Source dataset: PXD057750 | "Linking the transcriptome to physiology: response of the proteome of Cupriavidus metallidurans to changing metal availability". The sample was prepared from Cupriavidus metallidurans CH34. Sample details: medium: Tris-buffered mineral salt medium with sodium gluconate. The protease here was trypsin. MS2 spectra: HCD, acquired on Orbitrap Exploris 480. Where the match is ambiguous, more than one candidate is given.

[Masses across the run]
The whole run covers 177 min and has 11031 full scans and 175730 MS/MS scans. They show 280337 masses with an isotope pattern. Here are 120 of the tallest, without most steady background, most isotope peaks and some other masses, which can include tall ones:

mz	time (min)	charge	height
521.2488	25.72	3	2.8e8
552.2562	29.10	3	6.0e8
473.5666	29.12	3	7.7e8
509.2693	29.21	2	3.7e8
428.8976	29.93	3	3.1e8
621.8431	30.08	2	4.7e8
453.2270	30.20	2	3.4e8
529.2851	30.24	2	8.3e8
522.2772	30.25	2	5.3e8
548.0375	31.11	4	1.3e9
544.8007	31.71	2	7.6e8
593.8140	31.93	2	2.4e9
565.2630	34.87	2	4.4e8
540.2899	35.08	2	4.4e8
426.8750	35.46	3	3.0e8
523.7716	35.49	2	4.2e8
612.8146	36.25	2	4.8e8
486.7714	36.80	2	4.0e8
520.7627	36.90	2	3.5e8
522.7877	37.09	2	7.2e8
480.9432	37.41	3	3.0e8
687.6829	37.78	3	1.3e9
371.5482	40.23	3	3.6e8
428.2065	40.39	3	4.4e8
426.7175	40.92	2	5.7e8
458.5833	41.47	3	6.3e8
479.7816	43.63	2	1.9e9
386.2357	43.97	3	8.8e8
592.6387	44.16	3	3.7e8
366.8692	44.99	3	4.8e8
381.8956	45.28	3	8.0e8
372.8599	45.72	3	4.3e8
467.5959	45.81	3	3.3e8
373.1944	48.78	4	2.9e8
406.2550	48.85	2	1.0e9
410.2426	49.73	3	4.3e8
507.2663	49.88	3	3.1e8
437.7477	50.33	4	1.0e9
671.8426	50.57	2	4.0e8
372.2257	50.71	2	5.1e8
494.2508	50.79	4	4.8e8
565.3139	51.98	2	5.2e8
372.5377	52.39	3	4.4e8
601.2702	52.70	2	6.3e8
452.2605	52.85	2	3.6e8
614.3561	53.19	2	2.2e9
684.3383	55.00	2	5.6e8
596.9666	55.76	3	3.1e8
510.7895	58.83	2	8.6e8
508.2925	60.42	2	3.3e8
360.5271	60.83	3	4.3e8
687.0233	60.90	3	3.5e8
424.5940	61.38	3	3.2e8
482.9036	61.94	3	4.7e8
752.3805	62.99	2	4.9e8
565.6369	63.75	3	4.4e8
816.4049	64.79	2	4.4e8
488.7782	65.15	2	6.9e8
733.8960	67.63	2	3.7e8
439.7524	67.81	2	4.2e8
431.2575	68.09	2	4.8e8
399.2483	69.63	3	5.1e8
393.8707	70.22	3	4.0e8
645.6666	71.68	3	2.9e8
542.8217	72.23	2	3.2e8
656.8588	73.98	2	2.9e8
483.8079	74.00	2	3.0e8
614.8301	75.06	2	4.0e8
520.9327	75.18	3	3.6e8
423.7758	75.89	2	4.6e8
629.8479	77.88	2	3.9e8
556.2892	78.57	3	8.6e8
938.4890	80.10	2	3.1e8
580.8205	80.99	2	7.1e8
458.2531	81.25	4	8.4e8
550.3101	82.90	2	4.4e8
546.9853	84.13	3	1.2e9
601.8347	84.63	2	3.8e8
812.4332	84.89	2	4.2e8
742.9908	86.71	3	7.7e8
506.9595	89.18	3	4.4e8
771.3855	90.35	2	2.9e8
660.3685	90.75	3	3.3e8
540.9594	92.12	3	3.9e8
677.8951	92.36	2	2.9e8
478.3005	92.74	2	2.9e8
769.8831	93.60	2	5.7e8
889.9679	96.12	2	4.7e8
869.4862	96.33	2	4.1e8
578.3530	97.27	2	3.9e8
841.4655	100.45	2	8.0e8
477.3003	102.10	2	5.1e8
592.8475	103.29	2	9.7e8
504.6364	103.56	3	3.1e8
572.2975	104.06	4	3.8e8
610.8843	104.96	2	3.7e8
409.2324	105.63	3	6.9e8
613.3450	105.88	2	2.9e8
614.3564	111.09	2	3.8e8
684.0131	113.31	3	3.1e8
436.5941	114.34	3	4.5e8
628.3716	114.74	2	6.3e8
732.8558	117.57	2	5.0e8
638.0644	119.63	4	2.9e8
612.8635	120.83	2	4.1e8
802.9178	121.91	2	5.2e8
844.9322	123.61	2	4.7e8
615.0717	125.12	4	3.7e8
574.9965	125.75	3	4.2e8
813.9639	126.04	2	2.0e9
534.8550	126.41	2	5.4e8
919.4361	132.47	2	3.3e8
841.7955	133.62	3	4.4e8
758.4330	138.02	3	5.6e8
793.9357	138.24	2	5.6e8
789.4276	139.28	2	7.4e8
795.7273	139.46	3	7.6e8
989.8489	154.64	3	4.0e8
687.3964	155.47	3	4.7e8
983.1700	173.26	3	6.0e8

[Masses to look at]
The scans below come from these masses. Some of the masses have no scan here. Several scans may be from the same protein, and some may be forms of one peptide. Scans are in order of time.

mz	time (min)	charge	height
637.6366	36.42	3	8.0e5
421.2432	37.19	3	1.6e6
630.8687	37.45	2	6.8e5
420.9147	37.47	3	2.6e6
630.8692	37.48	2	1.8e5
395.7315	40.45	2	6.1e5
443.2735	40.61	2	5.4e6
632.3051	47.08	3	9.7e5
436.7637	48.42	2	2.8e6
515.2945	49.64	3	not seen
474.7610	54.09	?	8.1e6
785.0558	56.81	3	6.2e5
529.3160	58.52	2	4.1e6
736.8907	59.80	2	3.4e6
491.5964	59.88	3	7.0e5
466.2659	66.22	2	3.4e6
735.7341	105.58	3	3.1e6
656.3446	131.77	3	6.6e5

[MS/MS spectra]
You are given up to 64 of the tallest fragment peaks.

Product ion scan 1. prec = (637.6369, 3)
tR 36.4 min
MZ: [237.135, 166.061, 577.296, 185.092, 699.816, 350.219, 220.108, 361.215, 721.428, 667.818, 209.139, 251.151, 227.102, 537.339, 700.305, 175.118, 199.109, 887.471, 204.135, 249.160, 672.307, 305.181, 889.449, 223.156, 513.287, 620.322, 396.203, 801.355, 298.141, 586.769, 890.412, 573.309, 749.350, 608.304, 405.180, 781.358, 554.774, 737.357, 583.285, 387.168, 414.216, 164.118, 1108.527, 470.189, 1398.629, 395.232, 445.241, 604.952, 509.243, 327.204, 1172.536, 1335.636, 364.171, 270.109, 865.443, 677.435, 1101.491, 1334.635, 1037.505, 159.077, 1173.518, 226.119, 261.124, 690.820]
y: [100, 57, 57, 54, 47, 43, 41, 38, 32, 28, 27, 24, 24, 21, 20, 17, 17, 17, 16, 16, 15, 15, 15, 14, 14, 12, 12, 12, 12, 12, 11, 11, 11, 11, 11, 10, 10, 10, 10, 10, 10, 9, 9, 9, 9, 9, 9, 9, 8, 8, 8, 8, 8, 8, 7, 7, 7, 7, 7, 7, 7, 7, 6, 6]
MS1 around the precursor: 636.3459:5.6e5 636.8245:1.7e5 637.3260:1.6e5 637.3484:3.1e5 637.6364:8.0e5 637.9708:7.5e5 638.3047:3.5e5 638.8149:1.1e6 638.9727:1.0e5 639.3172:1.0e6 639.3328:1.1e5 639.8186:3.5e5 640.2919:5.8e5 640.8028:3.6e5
Sequences that fit:
- VHLYPEAGDKEYGM[Oxidation]TGK, 0.99
Assigned peaks:
y(2)	204.135
a(2)	209.139
b(2)	237.135
int(PEA)	298.141
y(3)	305.181
b(3)	350.219
int(HLY)	414.216
y(5)-CH4SO	445.241
int(PEAGD)	470.189
y(5)	509.243
b(4)	513.287
y(11)-CH4SO(2+)	554.774
y(11)(2+)	586.769
y(6)-CH4SO	608.304
y(13)-CH4SO(2+)	667.818
y(6)	672.307
y(13)-H2O(2+)	690.820
y(13)(2+)	699.816
y(14)-CH4SO(2+)	749.350
y(14)(2+)	781.358
y(7)	801.355
y(8)-CH4SO	865.443
y(10)	1101.491
y(11)-CH4SO	1108.527
y(11)	1172.536
y(13)-CH4SO	1334.635
y(13)-CH4SO M+1	1335.636
y(13)	1398.629

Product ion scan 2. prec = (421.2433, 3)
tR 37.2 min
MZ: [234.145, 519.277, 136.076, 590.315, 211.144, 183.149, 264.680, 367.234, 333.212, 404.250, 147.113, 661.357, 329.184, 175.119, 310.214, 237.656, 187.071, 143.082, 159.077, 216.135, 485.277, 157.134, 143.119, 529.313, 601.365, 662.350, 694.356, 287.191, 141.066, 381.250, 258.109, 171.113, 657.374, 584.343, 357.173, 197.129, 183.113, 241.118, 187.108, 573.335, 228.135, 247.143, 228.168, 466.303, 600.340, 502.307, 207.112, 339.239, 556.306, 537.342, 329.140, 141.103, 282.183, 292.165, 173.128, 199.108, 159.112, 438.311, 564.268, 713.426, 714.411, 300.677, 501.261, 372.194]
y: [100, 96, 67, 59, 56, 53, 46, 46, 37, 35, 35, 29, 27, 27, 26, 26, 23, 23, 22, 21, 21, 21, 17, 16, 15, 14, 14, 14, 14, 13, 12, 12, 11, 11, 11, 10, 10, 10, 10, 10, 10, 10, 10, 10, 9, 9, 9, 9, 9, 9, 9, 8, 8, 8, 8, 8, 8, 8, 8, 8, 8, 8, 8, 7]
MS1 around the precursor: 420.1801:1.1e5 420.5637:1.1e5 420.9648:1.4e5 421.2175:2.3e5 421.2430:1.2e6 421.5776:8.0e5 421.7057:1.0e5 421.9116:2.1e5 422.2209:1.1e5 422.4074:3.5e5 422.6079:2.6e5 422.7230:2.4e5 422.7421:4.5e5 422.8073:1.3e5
Sequences that fit:
- YKPLVAAN[Deamidated]AVSK, 0.99
Assigned peaks:
imm Y	136.076
int(AA)	143.082
int(VA-CO)	143.119
y(1)	147.113
int(AN[Deamidated]-CO)	159.077
int(VS-CO)	159.112
int(VA)	171.113
int(PL-CO)	183.149
int(AN[Deamidated])	187.071
int(VS)	187.108
int(PL)	211.144
y(2)-H2O	216.135
y(2)	234.145
int(AAN[Deamidated])	258.109
b(2)	292.165
int(PLV)	310.214
y(3)	333.212
int(KPL)	339.239
b(3)-NH3	372.194
int(PLVA)	381.250
y(4)	404.250
int(KPLV)	438.311
b(4)-NH3	485.277
y(5)-H2O	501.261
b(4)	502.307
y(5)	519.277
b(5)-NH3	584.343
y(6)	590.315
b(5)	601.365
y(7)	661.357

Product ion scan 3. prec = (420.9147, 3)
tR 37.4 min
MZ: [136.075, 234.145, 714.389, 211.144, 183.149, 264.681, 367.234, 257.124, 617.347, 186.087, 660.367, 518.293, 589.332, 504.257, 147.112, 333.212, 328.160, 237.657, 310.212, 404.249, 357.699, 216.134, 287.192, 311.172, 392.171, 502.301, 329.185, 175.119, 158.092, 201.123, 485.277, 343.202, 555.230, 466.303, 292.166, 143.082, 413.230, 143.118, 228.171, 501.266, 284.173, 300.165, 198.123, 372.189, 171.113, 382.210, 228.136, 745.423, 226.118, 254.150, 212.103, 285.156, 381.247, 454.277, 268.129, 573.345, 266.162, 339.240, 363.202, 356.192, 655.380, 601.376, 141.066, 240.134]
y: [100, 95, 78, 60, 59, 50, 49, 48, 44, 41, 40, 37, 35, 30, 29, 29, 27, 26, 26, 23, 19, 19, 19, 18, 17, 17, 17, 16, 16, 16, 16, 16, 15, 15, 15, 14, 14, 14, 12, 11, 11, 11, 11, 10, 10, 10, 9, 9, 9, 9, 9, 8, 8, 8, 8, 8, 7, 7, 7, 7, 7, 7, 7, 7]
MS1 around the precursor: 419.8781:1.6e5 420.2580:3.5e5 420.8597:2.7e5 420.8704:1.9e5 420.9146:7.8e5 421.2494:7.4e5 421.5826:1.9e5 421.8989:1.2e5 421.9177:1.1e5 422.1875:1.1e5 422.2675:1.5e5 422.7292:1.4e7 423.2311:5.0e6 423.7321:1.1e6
Compared with scan 2, the neutral mass is about 0.99 Da lighter. The peaks in common include scan 2's b(2), b(4), b(5), y(1), y(2), y(3) and y(4). Shifted by that mass: scan 2's y(5) to 518.293, y(6) to 589.332, y(7) to 660.367.
Sequences that fit:
- YKPLVAANAVSK, 0.99
Assigned peaks:
imm Y	136.075
y(1)	147.112
y(2)-H2O	216.134
y(2)	234.145
int(AAN)	257.124
int(NAV)	285.156
b(2)	292.166
int(PLV)	310.212
int(AANA)	328.160
y(3)	333.212
int(KPL)	339.240
int(VAAN)	356.192
b(3)-NH3	372.189
int(PLVA)	381.247
y(4)	404.249
b(4)-NH3	485.277
y(5)-NH3	501.266
b(4)	502.301
y(5)	518.293
y(6)	589.332
b(5)	601.376
b(6)-NH3	655.380
y(7)	660.367

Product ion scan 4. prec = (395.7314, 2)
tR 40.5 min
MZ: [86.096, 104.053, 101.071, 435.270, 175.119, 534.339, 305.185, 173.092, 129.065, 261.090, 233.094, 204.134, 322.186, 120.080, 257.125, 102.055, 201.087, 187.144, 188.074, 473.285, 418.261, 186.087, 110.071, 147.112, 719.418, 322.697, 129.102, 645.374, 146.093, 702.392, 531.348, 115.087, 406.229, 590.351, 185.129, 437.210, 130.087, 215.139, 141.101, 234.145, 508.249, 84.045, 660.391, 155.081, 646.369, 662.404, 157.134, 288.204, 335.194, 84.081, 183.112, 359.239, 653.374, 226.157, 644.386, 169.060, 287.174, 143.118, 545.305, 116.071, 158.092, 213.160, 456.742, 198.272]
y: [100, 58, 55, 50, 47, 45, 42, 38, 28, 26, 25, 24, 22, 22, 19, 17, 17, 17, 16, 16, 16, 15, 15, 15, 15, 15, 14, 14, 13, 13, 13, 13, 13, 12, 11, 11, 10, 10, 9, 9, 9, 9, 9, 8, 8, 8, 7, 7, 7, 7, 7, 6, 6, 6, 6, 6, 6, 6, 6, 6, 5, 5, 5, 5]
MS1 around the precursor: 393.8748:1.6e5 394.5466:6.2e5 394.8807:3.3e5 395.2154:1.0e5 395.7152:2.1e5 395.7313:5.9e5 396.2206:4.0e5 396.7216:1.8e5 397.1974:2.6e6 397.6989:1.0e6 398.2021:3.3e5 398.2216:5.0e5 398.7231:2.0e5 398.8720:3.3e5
Sequences that fit:
- AGQVLFR, 0.95
Assigned peaks:
imm Q-NH3	84.045
imm L/I	86.096
a(2)	101.071
imm F	120.080
b(2)	129.065
y(1)-NH3	158.092
y(1)	175.119
int(GQ)	186.087
int(VL)	213.160
b(3)	257.125
y(2)	322.186
y(3)	435.270
y(4)	534.339
y(5)-NH3	645.374
y(5)	662.404
y(6)-NH3	702.392
y(6)	719.418

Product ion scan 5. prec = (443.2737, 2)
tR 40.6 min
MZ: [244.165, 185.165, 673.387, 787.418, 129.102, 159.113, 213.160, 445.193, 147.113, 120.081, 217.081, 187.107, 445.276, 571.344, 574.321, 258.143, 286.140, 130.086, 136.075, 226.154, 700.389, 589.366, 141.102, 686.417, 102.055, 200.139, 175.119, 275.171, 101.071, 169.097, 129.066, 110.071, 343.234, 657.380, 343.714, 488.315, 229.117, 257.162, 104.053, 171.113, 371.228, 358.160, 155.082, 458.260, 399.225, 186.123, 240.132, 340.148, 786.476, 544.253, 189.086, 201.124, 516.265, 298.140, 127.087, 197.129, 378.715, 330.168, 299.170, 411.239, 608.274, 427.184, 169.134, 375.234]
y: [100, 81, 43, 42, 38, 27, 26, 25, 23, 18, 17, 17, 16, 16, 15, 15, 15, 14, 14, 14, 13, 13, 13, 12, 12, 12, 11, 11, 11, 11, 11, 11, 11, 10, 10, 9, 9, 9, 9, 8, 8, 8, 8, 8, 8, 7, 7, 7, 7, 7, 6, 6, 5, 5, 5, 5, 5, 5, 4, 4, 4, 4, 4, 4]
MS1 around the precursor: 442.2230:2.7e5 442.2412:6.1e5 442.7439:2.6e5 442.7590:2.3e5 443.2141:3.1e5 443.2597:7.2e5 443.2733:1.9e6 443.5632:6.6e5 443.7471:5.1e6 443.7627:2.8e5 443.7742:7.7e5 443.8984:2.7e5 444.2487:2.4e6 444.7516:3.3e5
Sequences that fit:
- VIVEGLQK, 0.99
Assigned peaks:
imm Q	101.071
imm E	102.055
y(1)-H2O	129.102
y(1)-NH3	130.086
y(1)	147.113
a(2)	185.165
b(2)	213.160
y(2)-H2O	257.162
y(2)-NH3	258.143
y(2)	275.171
int(VEG)	286.140
int(GLQ)	299.170
y(3)-NH3	371.228
int(IVEG)	399.225
y(4)	445.276
y(5)	574.321
y(6)	673.387
y(7)	786.476
Another precursor seems to contribute: VSELDVPK, charge 2, m/z 443.75; its peaks: b(2) 187.107, y(2) 244.165, y(3) 343.234, y(4) 458.260, y(5) 571.344, y(6) 700.389, y(7) 787.418

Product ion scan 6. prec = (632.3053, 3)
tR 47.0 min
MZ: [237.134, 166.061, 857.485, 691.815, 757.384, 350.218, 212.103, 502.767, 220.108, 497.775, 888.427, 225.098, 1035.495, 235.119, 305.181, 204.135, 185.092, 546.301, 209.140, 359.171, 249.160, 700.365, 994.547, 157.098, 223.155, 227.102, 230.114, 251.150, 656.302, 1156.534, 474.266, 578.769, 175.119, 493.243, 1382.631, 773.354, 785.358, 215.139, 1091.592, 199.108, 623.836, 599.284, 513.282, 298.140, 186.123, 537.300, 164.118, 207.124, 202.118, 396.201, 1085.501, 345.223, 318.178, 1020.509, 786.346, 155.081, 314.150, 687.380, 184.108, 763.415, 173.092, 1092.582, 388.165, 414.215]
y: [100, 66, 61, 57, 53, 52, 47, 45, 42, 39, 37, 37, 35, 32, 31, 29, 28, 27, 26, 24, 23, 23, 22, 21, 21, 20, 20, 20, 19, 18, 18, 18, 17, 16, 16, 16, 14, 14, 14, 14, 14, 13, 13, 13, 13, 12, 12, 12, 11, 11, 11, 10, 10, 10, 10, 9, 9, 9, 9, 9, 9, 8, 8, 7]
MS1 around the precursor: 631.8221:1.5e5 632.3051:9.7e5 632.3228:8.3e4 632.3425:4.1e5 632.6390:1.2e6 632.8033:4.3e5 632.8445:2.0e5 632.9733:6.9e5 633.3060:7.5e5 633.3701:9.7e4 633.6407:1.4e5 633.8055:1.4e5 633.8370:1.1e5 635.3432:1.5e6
Relative to scan 1, this peptide measures about 15.99 Da lighter. Recurring here: that scan's b(2), b(3), b(4), y(2) and y(3). Moved by the same mass: scan 1's y(5) to 493.243, y(6) to 656.302, y(7) to 785.358, y(10) to 1085.501, y(11) to 1156.534.
Sequences that fit:
- VHLYPEAGDKEYGMTGK, 0.99
Assigned peaks:
y(2)-H2O	186.123
y(2)	204.135
a(2)	209.140
b(2)	237.134
int(PEA)	298.140
y(3)	305.181
b(3)	350.218
int(HLY)	414.215
y(5)	493.243
b(4)	513.282
y(11)(2+)	578.769
y(16)(3+)	599.284
y(6)	656.302
y(13)(2+)	691.815
y(14)(2+)	773.354
y(7)	785.358
y(10)	1085.501
y(11)	1156.534
y(13)	1382.631

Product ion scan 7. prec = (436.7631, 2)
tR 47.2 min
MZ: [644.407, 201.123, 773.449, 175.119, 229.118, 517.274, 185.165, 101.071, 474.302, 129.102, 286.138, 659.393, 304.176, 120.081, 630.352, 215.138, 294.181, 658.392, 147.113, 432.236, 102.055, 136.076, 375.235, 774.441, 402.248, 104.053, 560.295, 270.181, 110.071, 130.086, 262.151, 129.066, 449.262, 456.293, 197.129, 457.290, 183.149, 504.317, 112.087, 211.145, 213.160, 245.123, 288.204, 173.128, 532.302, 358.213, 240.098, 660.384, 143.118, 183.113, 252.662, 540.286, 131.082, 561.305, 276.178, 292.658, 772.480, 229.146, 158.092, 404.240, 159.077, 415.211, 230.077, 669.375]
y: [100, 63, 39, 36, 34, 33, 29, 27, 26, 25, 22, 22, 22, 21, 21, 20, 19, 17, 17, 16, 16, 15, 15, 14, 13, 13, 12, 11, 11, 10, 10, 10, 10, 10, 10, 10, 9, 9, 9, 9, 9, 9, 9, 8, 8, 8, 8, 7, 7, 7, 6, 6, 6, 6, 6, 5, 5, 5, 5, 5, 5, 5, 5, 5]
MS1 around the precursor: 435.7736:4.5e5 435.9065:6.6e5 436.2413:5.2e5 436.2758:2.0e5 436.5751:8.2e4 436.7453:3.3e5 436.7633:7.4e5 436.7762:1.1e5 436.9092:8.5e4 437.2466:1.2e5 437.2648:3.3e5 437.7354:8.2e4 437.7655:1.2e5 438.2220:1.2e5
Sequences that fit:
- VEGIVLSR, 0.99
Assigned peaks:
imm E	102.055
imm R-NH3	112.087
y(1)-NH3	158.092
y(1)	175.119
a(2)	201.123
b(2)	229.118
y(2)-NH3	245.123
y(2)	262.151
int(GIV)	270.181
b(3)	286.138
y(3)-NH3	358.213
y(3)	375.235
y(4)-H2O	456.293
y(4)	474.302
y(6)	644.407
y(7)	773.449

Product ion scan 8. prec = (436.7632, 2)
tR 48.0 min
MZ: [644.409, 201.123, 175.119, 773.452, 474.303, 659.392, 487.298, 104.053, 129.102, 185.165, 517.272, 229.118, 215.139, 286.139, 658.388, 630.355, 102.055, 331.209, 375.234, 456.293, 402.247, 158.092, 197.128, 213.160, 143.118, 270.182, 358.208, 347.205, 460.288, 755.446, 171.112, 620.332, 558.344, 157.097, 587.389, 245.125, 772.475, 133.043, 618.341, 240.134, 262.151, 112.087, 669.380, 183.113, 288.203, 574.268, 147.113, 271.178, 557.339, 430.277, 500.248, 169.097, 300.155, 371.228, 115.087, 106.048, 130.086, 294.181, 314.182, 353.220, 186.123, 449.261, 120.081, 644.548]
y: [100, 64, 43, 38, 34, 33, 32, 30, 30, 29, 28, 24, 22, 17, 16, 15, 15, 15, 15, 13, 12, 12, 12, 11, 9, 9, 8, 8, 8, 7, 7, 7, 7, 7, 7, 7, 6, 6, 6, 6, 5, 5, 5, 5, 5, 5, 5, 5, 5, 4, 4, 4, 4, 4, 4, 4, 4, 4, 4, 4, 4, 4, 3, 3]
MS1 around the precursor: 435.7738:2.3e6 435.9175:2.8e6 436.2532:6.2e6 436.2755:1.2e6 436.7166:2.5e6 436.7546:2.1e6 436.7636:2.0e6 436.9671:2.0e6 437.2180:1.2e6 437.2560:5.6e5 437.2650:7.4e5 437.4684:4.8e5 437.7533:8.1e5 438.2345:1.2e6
Same precursor as scan 7. Shared peaks include that scan's b(2), b(3), y(1), y(2), y(3), y(4), y(6) and y(7).
Sequences that fit:
- VEGIVLSR, 0.99
Assigned peaks:
imm E	102.055
imm R-NH3	112.087
int(GI-CO)	143.118
y(1)-NH3	158.092
int(GI)	171.112
y(1)	175.119
int(IV-CO)	185.165
a(2)	201.123
int(IV)	213.160
b(2)	229.118
y(2)-NH3	245.125
y(2)	262.151
int(GIV)	270.182
b(3)	286.139
int(EGI)	300.155
y(3)-NH3	358.208
y(3)	375.234
y(4)-H2O	456.293
y(4)	474.303
y(5)	587.389
y(6)	644.409
y(7)-H2O	755.446
y(7)	773.452

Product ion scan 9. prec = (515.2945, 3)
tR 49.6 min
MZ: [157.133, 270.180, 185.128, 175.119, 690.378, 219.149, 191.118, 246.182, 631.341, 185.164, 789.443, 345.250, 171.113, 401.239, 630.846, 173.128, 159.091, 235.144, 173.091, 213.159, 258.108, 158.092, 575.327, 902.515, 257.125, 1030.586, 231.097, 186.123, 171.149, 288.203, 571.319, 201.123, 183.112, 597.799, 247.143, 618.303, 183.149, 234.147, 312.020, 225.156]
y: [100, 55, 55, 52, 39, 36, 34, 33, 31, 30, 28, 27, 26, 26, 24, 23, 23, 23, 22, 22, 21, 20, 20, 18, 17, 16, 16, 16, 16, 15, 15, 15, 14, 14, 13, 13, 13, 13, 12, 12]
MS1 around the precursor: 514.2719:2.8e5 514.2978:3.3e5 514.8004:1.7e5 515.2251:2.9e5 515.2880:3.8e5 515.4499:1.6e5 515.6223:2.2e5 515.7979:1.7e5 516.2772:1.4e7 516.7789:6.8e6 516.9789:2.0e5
Sequences that fit:
- ALVTEGALVGKGEATK, 0.90
Assigned peaks:
a(2)	157.133
b(2)	185.128
int(EGA)	258.108
int(LVG)	270.180
y(13)(2+)	630.846
y(7)	690.378
y(8)	789.443
y(11)	1030.586

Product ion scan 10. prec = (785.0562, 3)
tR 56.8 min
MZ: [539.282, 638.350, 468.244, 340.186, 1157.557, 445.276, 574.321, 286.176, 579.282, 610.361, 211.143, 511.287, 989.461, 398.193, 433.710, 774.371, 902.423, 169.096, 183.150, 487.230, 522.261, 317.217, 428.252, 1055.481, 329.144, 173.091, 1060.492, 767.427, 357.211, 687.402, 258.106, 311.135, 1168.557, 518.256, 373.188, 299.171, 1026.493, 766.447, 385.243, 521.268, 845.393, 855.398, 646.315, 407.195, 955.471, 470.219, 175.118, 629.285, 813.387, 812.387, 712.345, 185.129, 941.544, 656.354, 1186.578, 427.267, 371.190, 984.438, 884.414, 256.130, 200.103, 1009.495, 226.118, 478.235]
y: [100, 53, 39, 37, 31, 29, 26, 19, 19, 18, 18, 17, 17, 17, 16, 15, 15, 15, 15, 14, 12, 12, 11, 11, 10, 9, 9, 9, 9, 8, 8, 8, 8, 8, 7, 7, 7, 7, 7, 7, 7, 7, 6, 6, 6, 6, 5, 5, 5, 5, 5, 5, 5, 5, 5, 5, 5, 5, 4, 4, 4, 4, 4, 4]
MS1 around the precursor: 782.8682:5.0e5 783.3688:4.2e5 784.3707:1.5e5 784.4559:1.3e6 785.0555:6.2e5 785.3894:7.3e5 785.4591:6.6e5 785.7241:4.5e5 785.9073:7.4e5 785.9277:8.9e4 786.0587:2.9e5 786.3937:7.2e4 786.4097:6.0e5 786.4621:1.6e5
Sequences that fit:
- AVPFQNPQTAAAPASGAGAQGAEGGK, 0.90
Assigned peaks:
y(6)	518.256
y(14)(2+)	579.282
y(7)-NH3	629.285
y(7)	646.315
y(9)	774.371
y(11)-H2O	884.414
y(11)	902.423
y(12)	989.461
y(13)	1060.492
y(14)	1157.557

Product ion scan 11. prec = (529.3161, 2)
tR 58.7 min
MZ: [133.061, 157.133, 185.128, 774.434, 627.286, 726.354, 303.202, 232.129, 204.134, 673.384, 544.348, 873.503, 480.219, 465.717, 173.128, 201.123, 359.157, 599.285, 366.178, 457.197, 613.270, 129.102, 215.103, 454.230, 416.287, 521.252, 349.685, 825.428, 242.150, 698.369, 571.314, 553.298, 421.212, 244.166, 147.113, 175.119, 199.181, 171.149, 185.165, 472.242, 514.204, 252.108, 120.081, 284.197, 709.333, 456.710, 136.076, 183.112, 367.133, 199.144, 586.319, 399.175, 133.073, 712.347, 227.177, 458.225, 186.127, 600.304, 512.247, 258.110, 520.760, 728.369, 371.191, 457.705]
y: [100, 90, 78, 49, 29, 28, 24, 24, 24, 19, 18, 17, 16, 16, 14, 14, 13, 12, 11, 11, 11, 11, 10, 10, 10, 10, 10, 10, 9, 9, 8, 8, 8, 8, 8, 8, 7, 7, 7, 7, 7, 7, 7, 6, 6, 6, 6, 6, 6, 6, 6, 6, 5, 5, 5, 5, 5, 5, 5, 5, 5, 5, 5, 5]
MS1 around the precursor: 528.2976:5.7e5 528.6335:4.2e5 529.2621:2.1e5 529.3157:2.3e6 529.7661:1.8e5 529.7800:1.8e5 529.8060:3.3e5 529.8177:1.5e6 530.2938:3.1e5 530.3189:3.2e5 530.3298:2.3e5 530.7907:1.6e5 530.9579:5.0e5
Against scan 9, the neutral mass is about 486.24 Da lighter. Recurring here: scan 9's b(2). Shifted by that mass: that scan's y(7) to 204.134 (y(2) here), y(8) to 303.202 (y(3) here), y(11) to 544.348 (y(6) here).
Sequences that fit:
- ALVTEGALVGK, 0.99
Assigned peaks:
y(1)-H2O	129.102
y(1)	147.113
a(2)	157.133
int(VT-CO)	173.128
int(VT-H2O)	183.112
b(2)	185.128
int(VT)	201.123
y(2)	204.134
int(GAL)	242.150
y(5)(2+)	244.166
int(EGA)	258.110
b(3)	284.197
y(3)	303.202
int(TEGA)	359.157
int(EGAL)	371.191
y(4)	416.287
y(6)	544.348
b(6)-H2O	553.298
y(7)	673.384
y(8)	774.434
y(9)	873.503

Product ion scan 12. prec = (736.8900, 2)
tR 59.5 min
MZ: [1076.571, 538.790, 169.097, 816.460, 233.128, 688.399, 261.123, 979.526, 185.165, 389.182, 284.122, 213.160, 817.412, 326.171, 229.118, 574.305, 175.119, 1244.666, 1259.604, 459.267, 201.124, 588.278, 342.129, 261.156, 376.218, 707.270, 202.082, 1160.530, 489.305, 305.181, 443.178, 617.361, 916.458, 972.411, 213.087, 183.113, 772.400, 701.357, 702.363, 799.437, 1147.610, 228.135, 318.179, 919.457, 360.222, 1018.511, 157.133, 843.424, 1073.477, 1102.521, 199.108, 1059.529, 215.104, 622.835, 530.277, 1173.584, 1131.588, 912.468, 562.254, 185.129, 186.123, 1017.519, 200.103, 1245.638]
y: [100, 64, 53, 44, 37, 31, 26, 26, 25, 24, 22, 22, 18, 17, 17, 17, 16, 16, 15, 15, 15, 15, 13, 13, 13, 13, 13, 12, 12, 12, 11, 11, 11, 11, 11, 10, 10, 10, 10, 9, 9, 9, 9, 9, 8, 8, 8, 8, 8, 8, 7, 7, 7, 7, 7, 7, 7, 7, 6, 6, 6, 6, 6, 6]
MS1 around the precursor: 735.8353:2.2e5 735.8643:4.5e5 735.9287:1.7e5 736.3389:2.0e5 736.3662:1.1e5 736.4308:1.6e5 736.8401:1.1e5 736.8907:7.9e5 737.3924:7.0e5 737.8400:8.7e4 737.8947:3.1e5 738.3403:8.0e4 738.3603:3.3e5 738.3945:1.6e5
Sequences that fit:
- IDPAPYQAQLASAK, 0.99
Assigned peaks:
int(LA-CO)	157.133
int(PA)	169.097
int(LA)	185.129
int(QA)	200.103
a(2)	201.124
int(DP)	213.087
b(2)	229.118
int(PY-CO)	233.128
int(PY)	261.123
int(DPA)	284.122
y(3)	305.181
b(3)	326.171
y(4)	376.218
int(PYQ)	389.182
y(5)	489.305
y(10)-NH3(2+)	530.277
y(10)(2+)	538.790
y(11)(2+)	574.305
int(PYQAQ)	588.278
y(6)	617.361
y(12)(2+)	622.835
y(7)	688.399
int(PYQAQL)	701.357
y(8)-NH3	799.437
y(8)	816.460
y(9)	979.526
y(10)	1076.571
y(11)	1147.610
y(12)	1244.666

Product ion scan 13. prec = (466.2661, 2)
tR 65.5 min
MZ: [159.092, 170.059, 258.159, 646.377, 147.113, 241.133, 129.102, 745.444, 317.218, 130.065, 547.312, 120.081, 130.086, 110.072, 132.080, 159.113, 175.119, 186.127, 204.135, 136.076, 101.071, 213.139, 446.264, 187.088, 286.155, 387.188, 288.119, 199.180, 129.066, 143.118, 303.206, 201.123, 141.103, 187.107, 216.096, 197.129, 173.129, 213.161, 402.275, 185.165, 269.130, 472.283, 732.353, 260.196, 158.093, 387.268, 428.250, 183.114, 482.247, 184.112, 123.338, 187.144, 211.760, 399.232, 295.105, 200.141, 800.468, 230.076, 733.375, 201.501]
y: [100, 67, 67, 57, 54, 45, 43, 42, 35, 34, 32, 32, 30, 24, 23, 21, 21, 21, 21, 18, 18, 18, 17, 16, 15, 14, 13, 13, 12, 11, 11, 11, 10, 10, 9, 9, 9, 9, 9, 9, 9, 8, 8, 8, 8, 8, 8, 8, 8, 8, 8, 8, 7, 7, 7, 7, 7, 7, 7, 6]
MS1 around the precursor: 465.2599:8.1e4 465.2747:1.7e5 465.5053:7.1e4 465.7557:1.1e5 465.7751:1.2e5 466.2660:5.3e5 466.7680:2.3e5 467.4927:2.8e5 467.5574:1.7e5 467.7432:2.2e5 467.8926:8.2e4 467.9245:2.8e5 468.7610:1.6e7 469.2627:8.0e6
Sequences that fit:
- WVVTEGLK, 0.99
Assigned peaks:
y(1)-H2O	129.102
y(1)-NH3	130.086
y(1)	147.113
imm W	159.092
a(2)	258.159
y(2)	260.196
b(2)	286.155
int(TEG)	288.119
y(3)	317.218
int(VTEG)	387.188
y(4)-H2O	428.250
y(4)	446.264
y(5)	547.312
y(6)	646.377
y(7)	745.444

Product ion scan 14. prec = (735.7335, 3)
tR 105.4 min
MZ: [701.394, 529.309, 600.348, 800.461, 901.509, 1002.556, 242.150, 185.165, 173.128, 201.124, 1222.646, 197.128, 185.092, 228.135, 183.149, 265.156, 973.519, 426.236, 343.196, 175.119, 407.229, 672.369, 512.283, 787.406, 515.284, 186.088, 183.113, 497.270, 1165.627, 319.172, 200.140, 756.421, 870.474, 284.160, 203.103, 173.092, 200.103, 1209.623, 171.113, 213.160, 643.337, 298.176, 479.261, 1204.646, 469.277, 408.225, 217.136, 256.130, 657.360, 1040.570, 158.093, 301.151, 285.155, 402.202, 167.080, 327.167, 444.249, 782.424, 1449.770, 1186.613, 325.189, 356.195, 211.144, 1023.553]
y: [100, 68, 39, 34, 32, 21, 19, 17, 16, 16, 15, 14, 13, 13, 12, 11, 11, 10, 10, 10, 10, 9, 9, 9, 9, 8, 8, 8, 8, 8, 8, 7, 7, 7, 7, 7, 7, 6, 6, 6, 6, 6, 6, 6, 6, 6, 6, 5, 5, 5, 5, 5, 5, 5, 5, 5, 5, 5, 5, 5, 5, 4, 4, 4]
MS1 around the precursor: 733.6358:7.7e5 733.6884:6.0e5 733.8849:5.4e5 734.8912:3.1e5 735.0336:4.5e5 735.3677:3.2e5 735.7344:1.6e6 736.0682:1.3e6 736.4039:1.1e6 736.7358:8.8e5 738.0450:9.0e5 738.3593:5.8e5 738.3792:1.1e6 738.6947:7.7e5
Sequences that fit:
- AAVTTAQINLGYTTVTAPISGR, 0.99
Assigned peaks:
y(1)-NH3	158.093
int(AV)	171.113
int(TA)	173.092
int(VT-CO)	173.128
y(1)	175.119
int(VT-H2O)	183.113
int(PI-CO)	183.149
int(TT-H2O)	185.092
int(AQ)	200.103
int(IN-CO)	200.140
int(VT)	201.124
int(TT)	203.103
int(PI)	211.144
int(IN)	228.135
b(3)	242.150
y(5)(2+)	265.156
int(NLG)	285.155
int(PIS)	298.176
int(TAQ)	301.151
y(3)	319.172
b(4)-H2O	325.189
b(4)	343.196
int(QIN)	356.195
b(5)-H2O	426.236
b(5)	444.249
int(QINL)	469.277
b(6)-H2O	497.270
y(5)-NH3	512.283
b(6)	515.284
y(5)	529.309
y(6)	600.348
b(7)	643.337
y(7)	701.394
b(8)	756.421
y(8)	800.461
b(9)	870.474
y(9)	901.509
y(19)-H2O(2+)	973.519
y(10)	1002.556
b(11)-NH3	1023.553
b(11)	1040.570
y(11)	1165.627
b(12)-NH3	1186.613
y(12)-H2O	1204.646
y(12)	1222.646
y(14)	1449.770

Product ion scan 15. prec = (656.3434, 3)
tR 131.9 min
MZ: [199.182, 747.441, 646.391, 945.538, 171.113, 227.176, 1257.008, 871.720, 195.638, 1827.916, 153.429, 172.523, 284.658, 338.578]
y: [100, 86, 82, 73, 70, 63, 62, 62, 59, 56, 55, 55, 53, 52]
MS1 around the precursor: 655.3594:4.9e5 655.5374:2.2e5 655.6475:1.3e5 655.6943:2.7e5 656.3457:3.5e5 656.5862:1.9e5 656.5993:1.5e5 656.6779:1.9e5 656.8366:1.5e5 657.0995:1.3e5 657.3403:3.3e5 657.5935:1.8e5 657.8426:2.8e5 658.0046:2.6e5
Sequences that fit:
- LLFSDMTVDPTTGSITLR, 0.60
Assigned peaks:
a(2)	199.182
b(2)	227.176
y(6)	646.391
y(7)	747.441
y(9)	945.538

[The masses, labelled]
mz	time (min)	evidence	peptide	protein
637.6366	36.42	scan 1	VHLYPEAGDKEYGM[Oxidation]TGK	acrA
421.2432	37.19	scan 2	YKPLVAAN[Deamidated]AVSK	acrA
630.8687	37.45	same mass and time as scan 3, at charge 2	YKPLVAANAVSK	acrA
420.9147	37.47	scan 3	YKPLVAANAVSK	acrA
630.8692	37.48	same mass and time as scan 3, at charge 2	YKPLVAANAVSK	acrA
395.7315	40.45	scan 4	AGQVLFR	acrA
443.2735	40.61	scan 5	VIVEGLQK	acrA
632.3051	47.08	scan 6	VHLYPEAGDKEYGMTGK	acrA
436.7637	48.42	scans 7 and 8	VEGIVLSR	acrA
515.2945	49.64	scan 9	ALVTEGALVGKGEATK	acrA
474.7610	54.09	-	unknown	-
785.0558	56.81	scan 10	AVPFQNPQTAAAPASGAGAQGAEGGK	acrA
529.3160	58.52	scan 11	ALVTEGALVGK	acrA
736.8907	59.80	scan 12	IDPAPYQAQLASAK	acrA
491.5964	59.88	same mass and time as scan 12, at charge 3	IDPAPYQAQLASAK	acrA
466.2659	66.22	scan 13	WVVTEGLK	acrA
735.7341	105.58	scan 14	AAVTTAQINLGYTTVTAPISGR	acrA
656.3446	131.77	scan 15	LLFSDMTVDPTTGSITLR (uncertain)	acrA, if the peptide is right

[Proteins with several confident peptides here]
- Scans 1, 2, 3, 4, 5, 6, 7, 8, 9, 10, 11, 12, 13 and 14: 11 peptides of Multidrug efflux system (acrA, Q1LHB6). These scans cover residues 69-76, 86-106, 126-137, 159-180, 184-199, 241-257, 344-351, 356-363 and 372-397 of its 415 residues. Scan 15 may belong here too.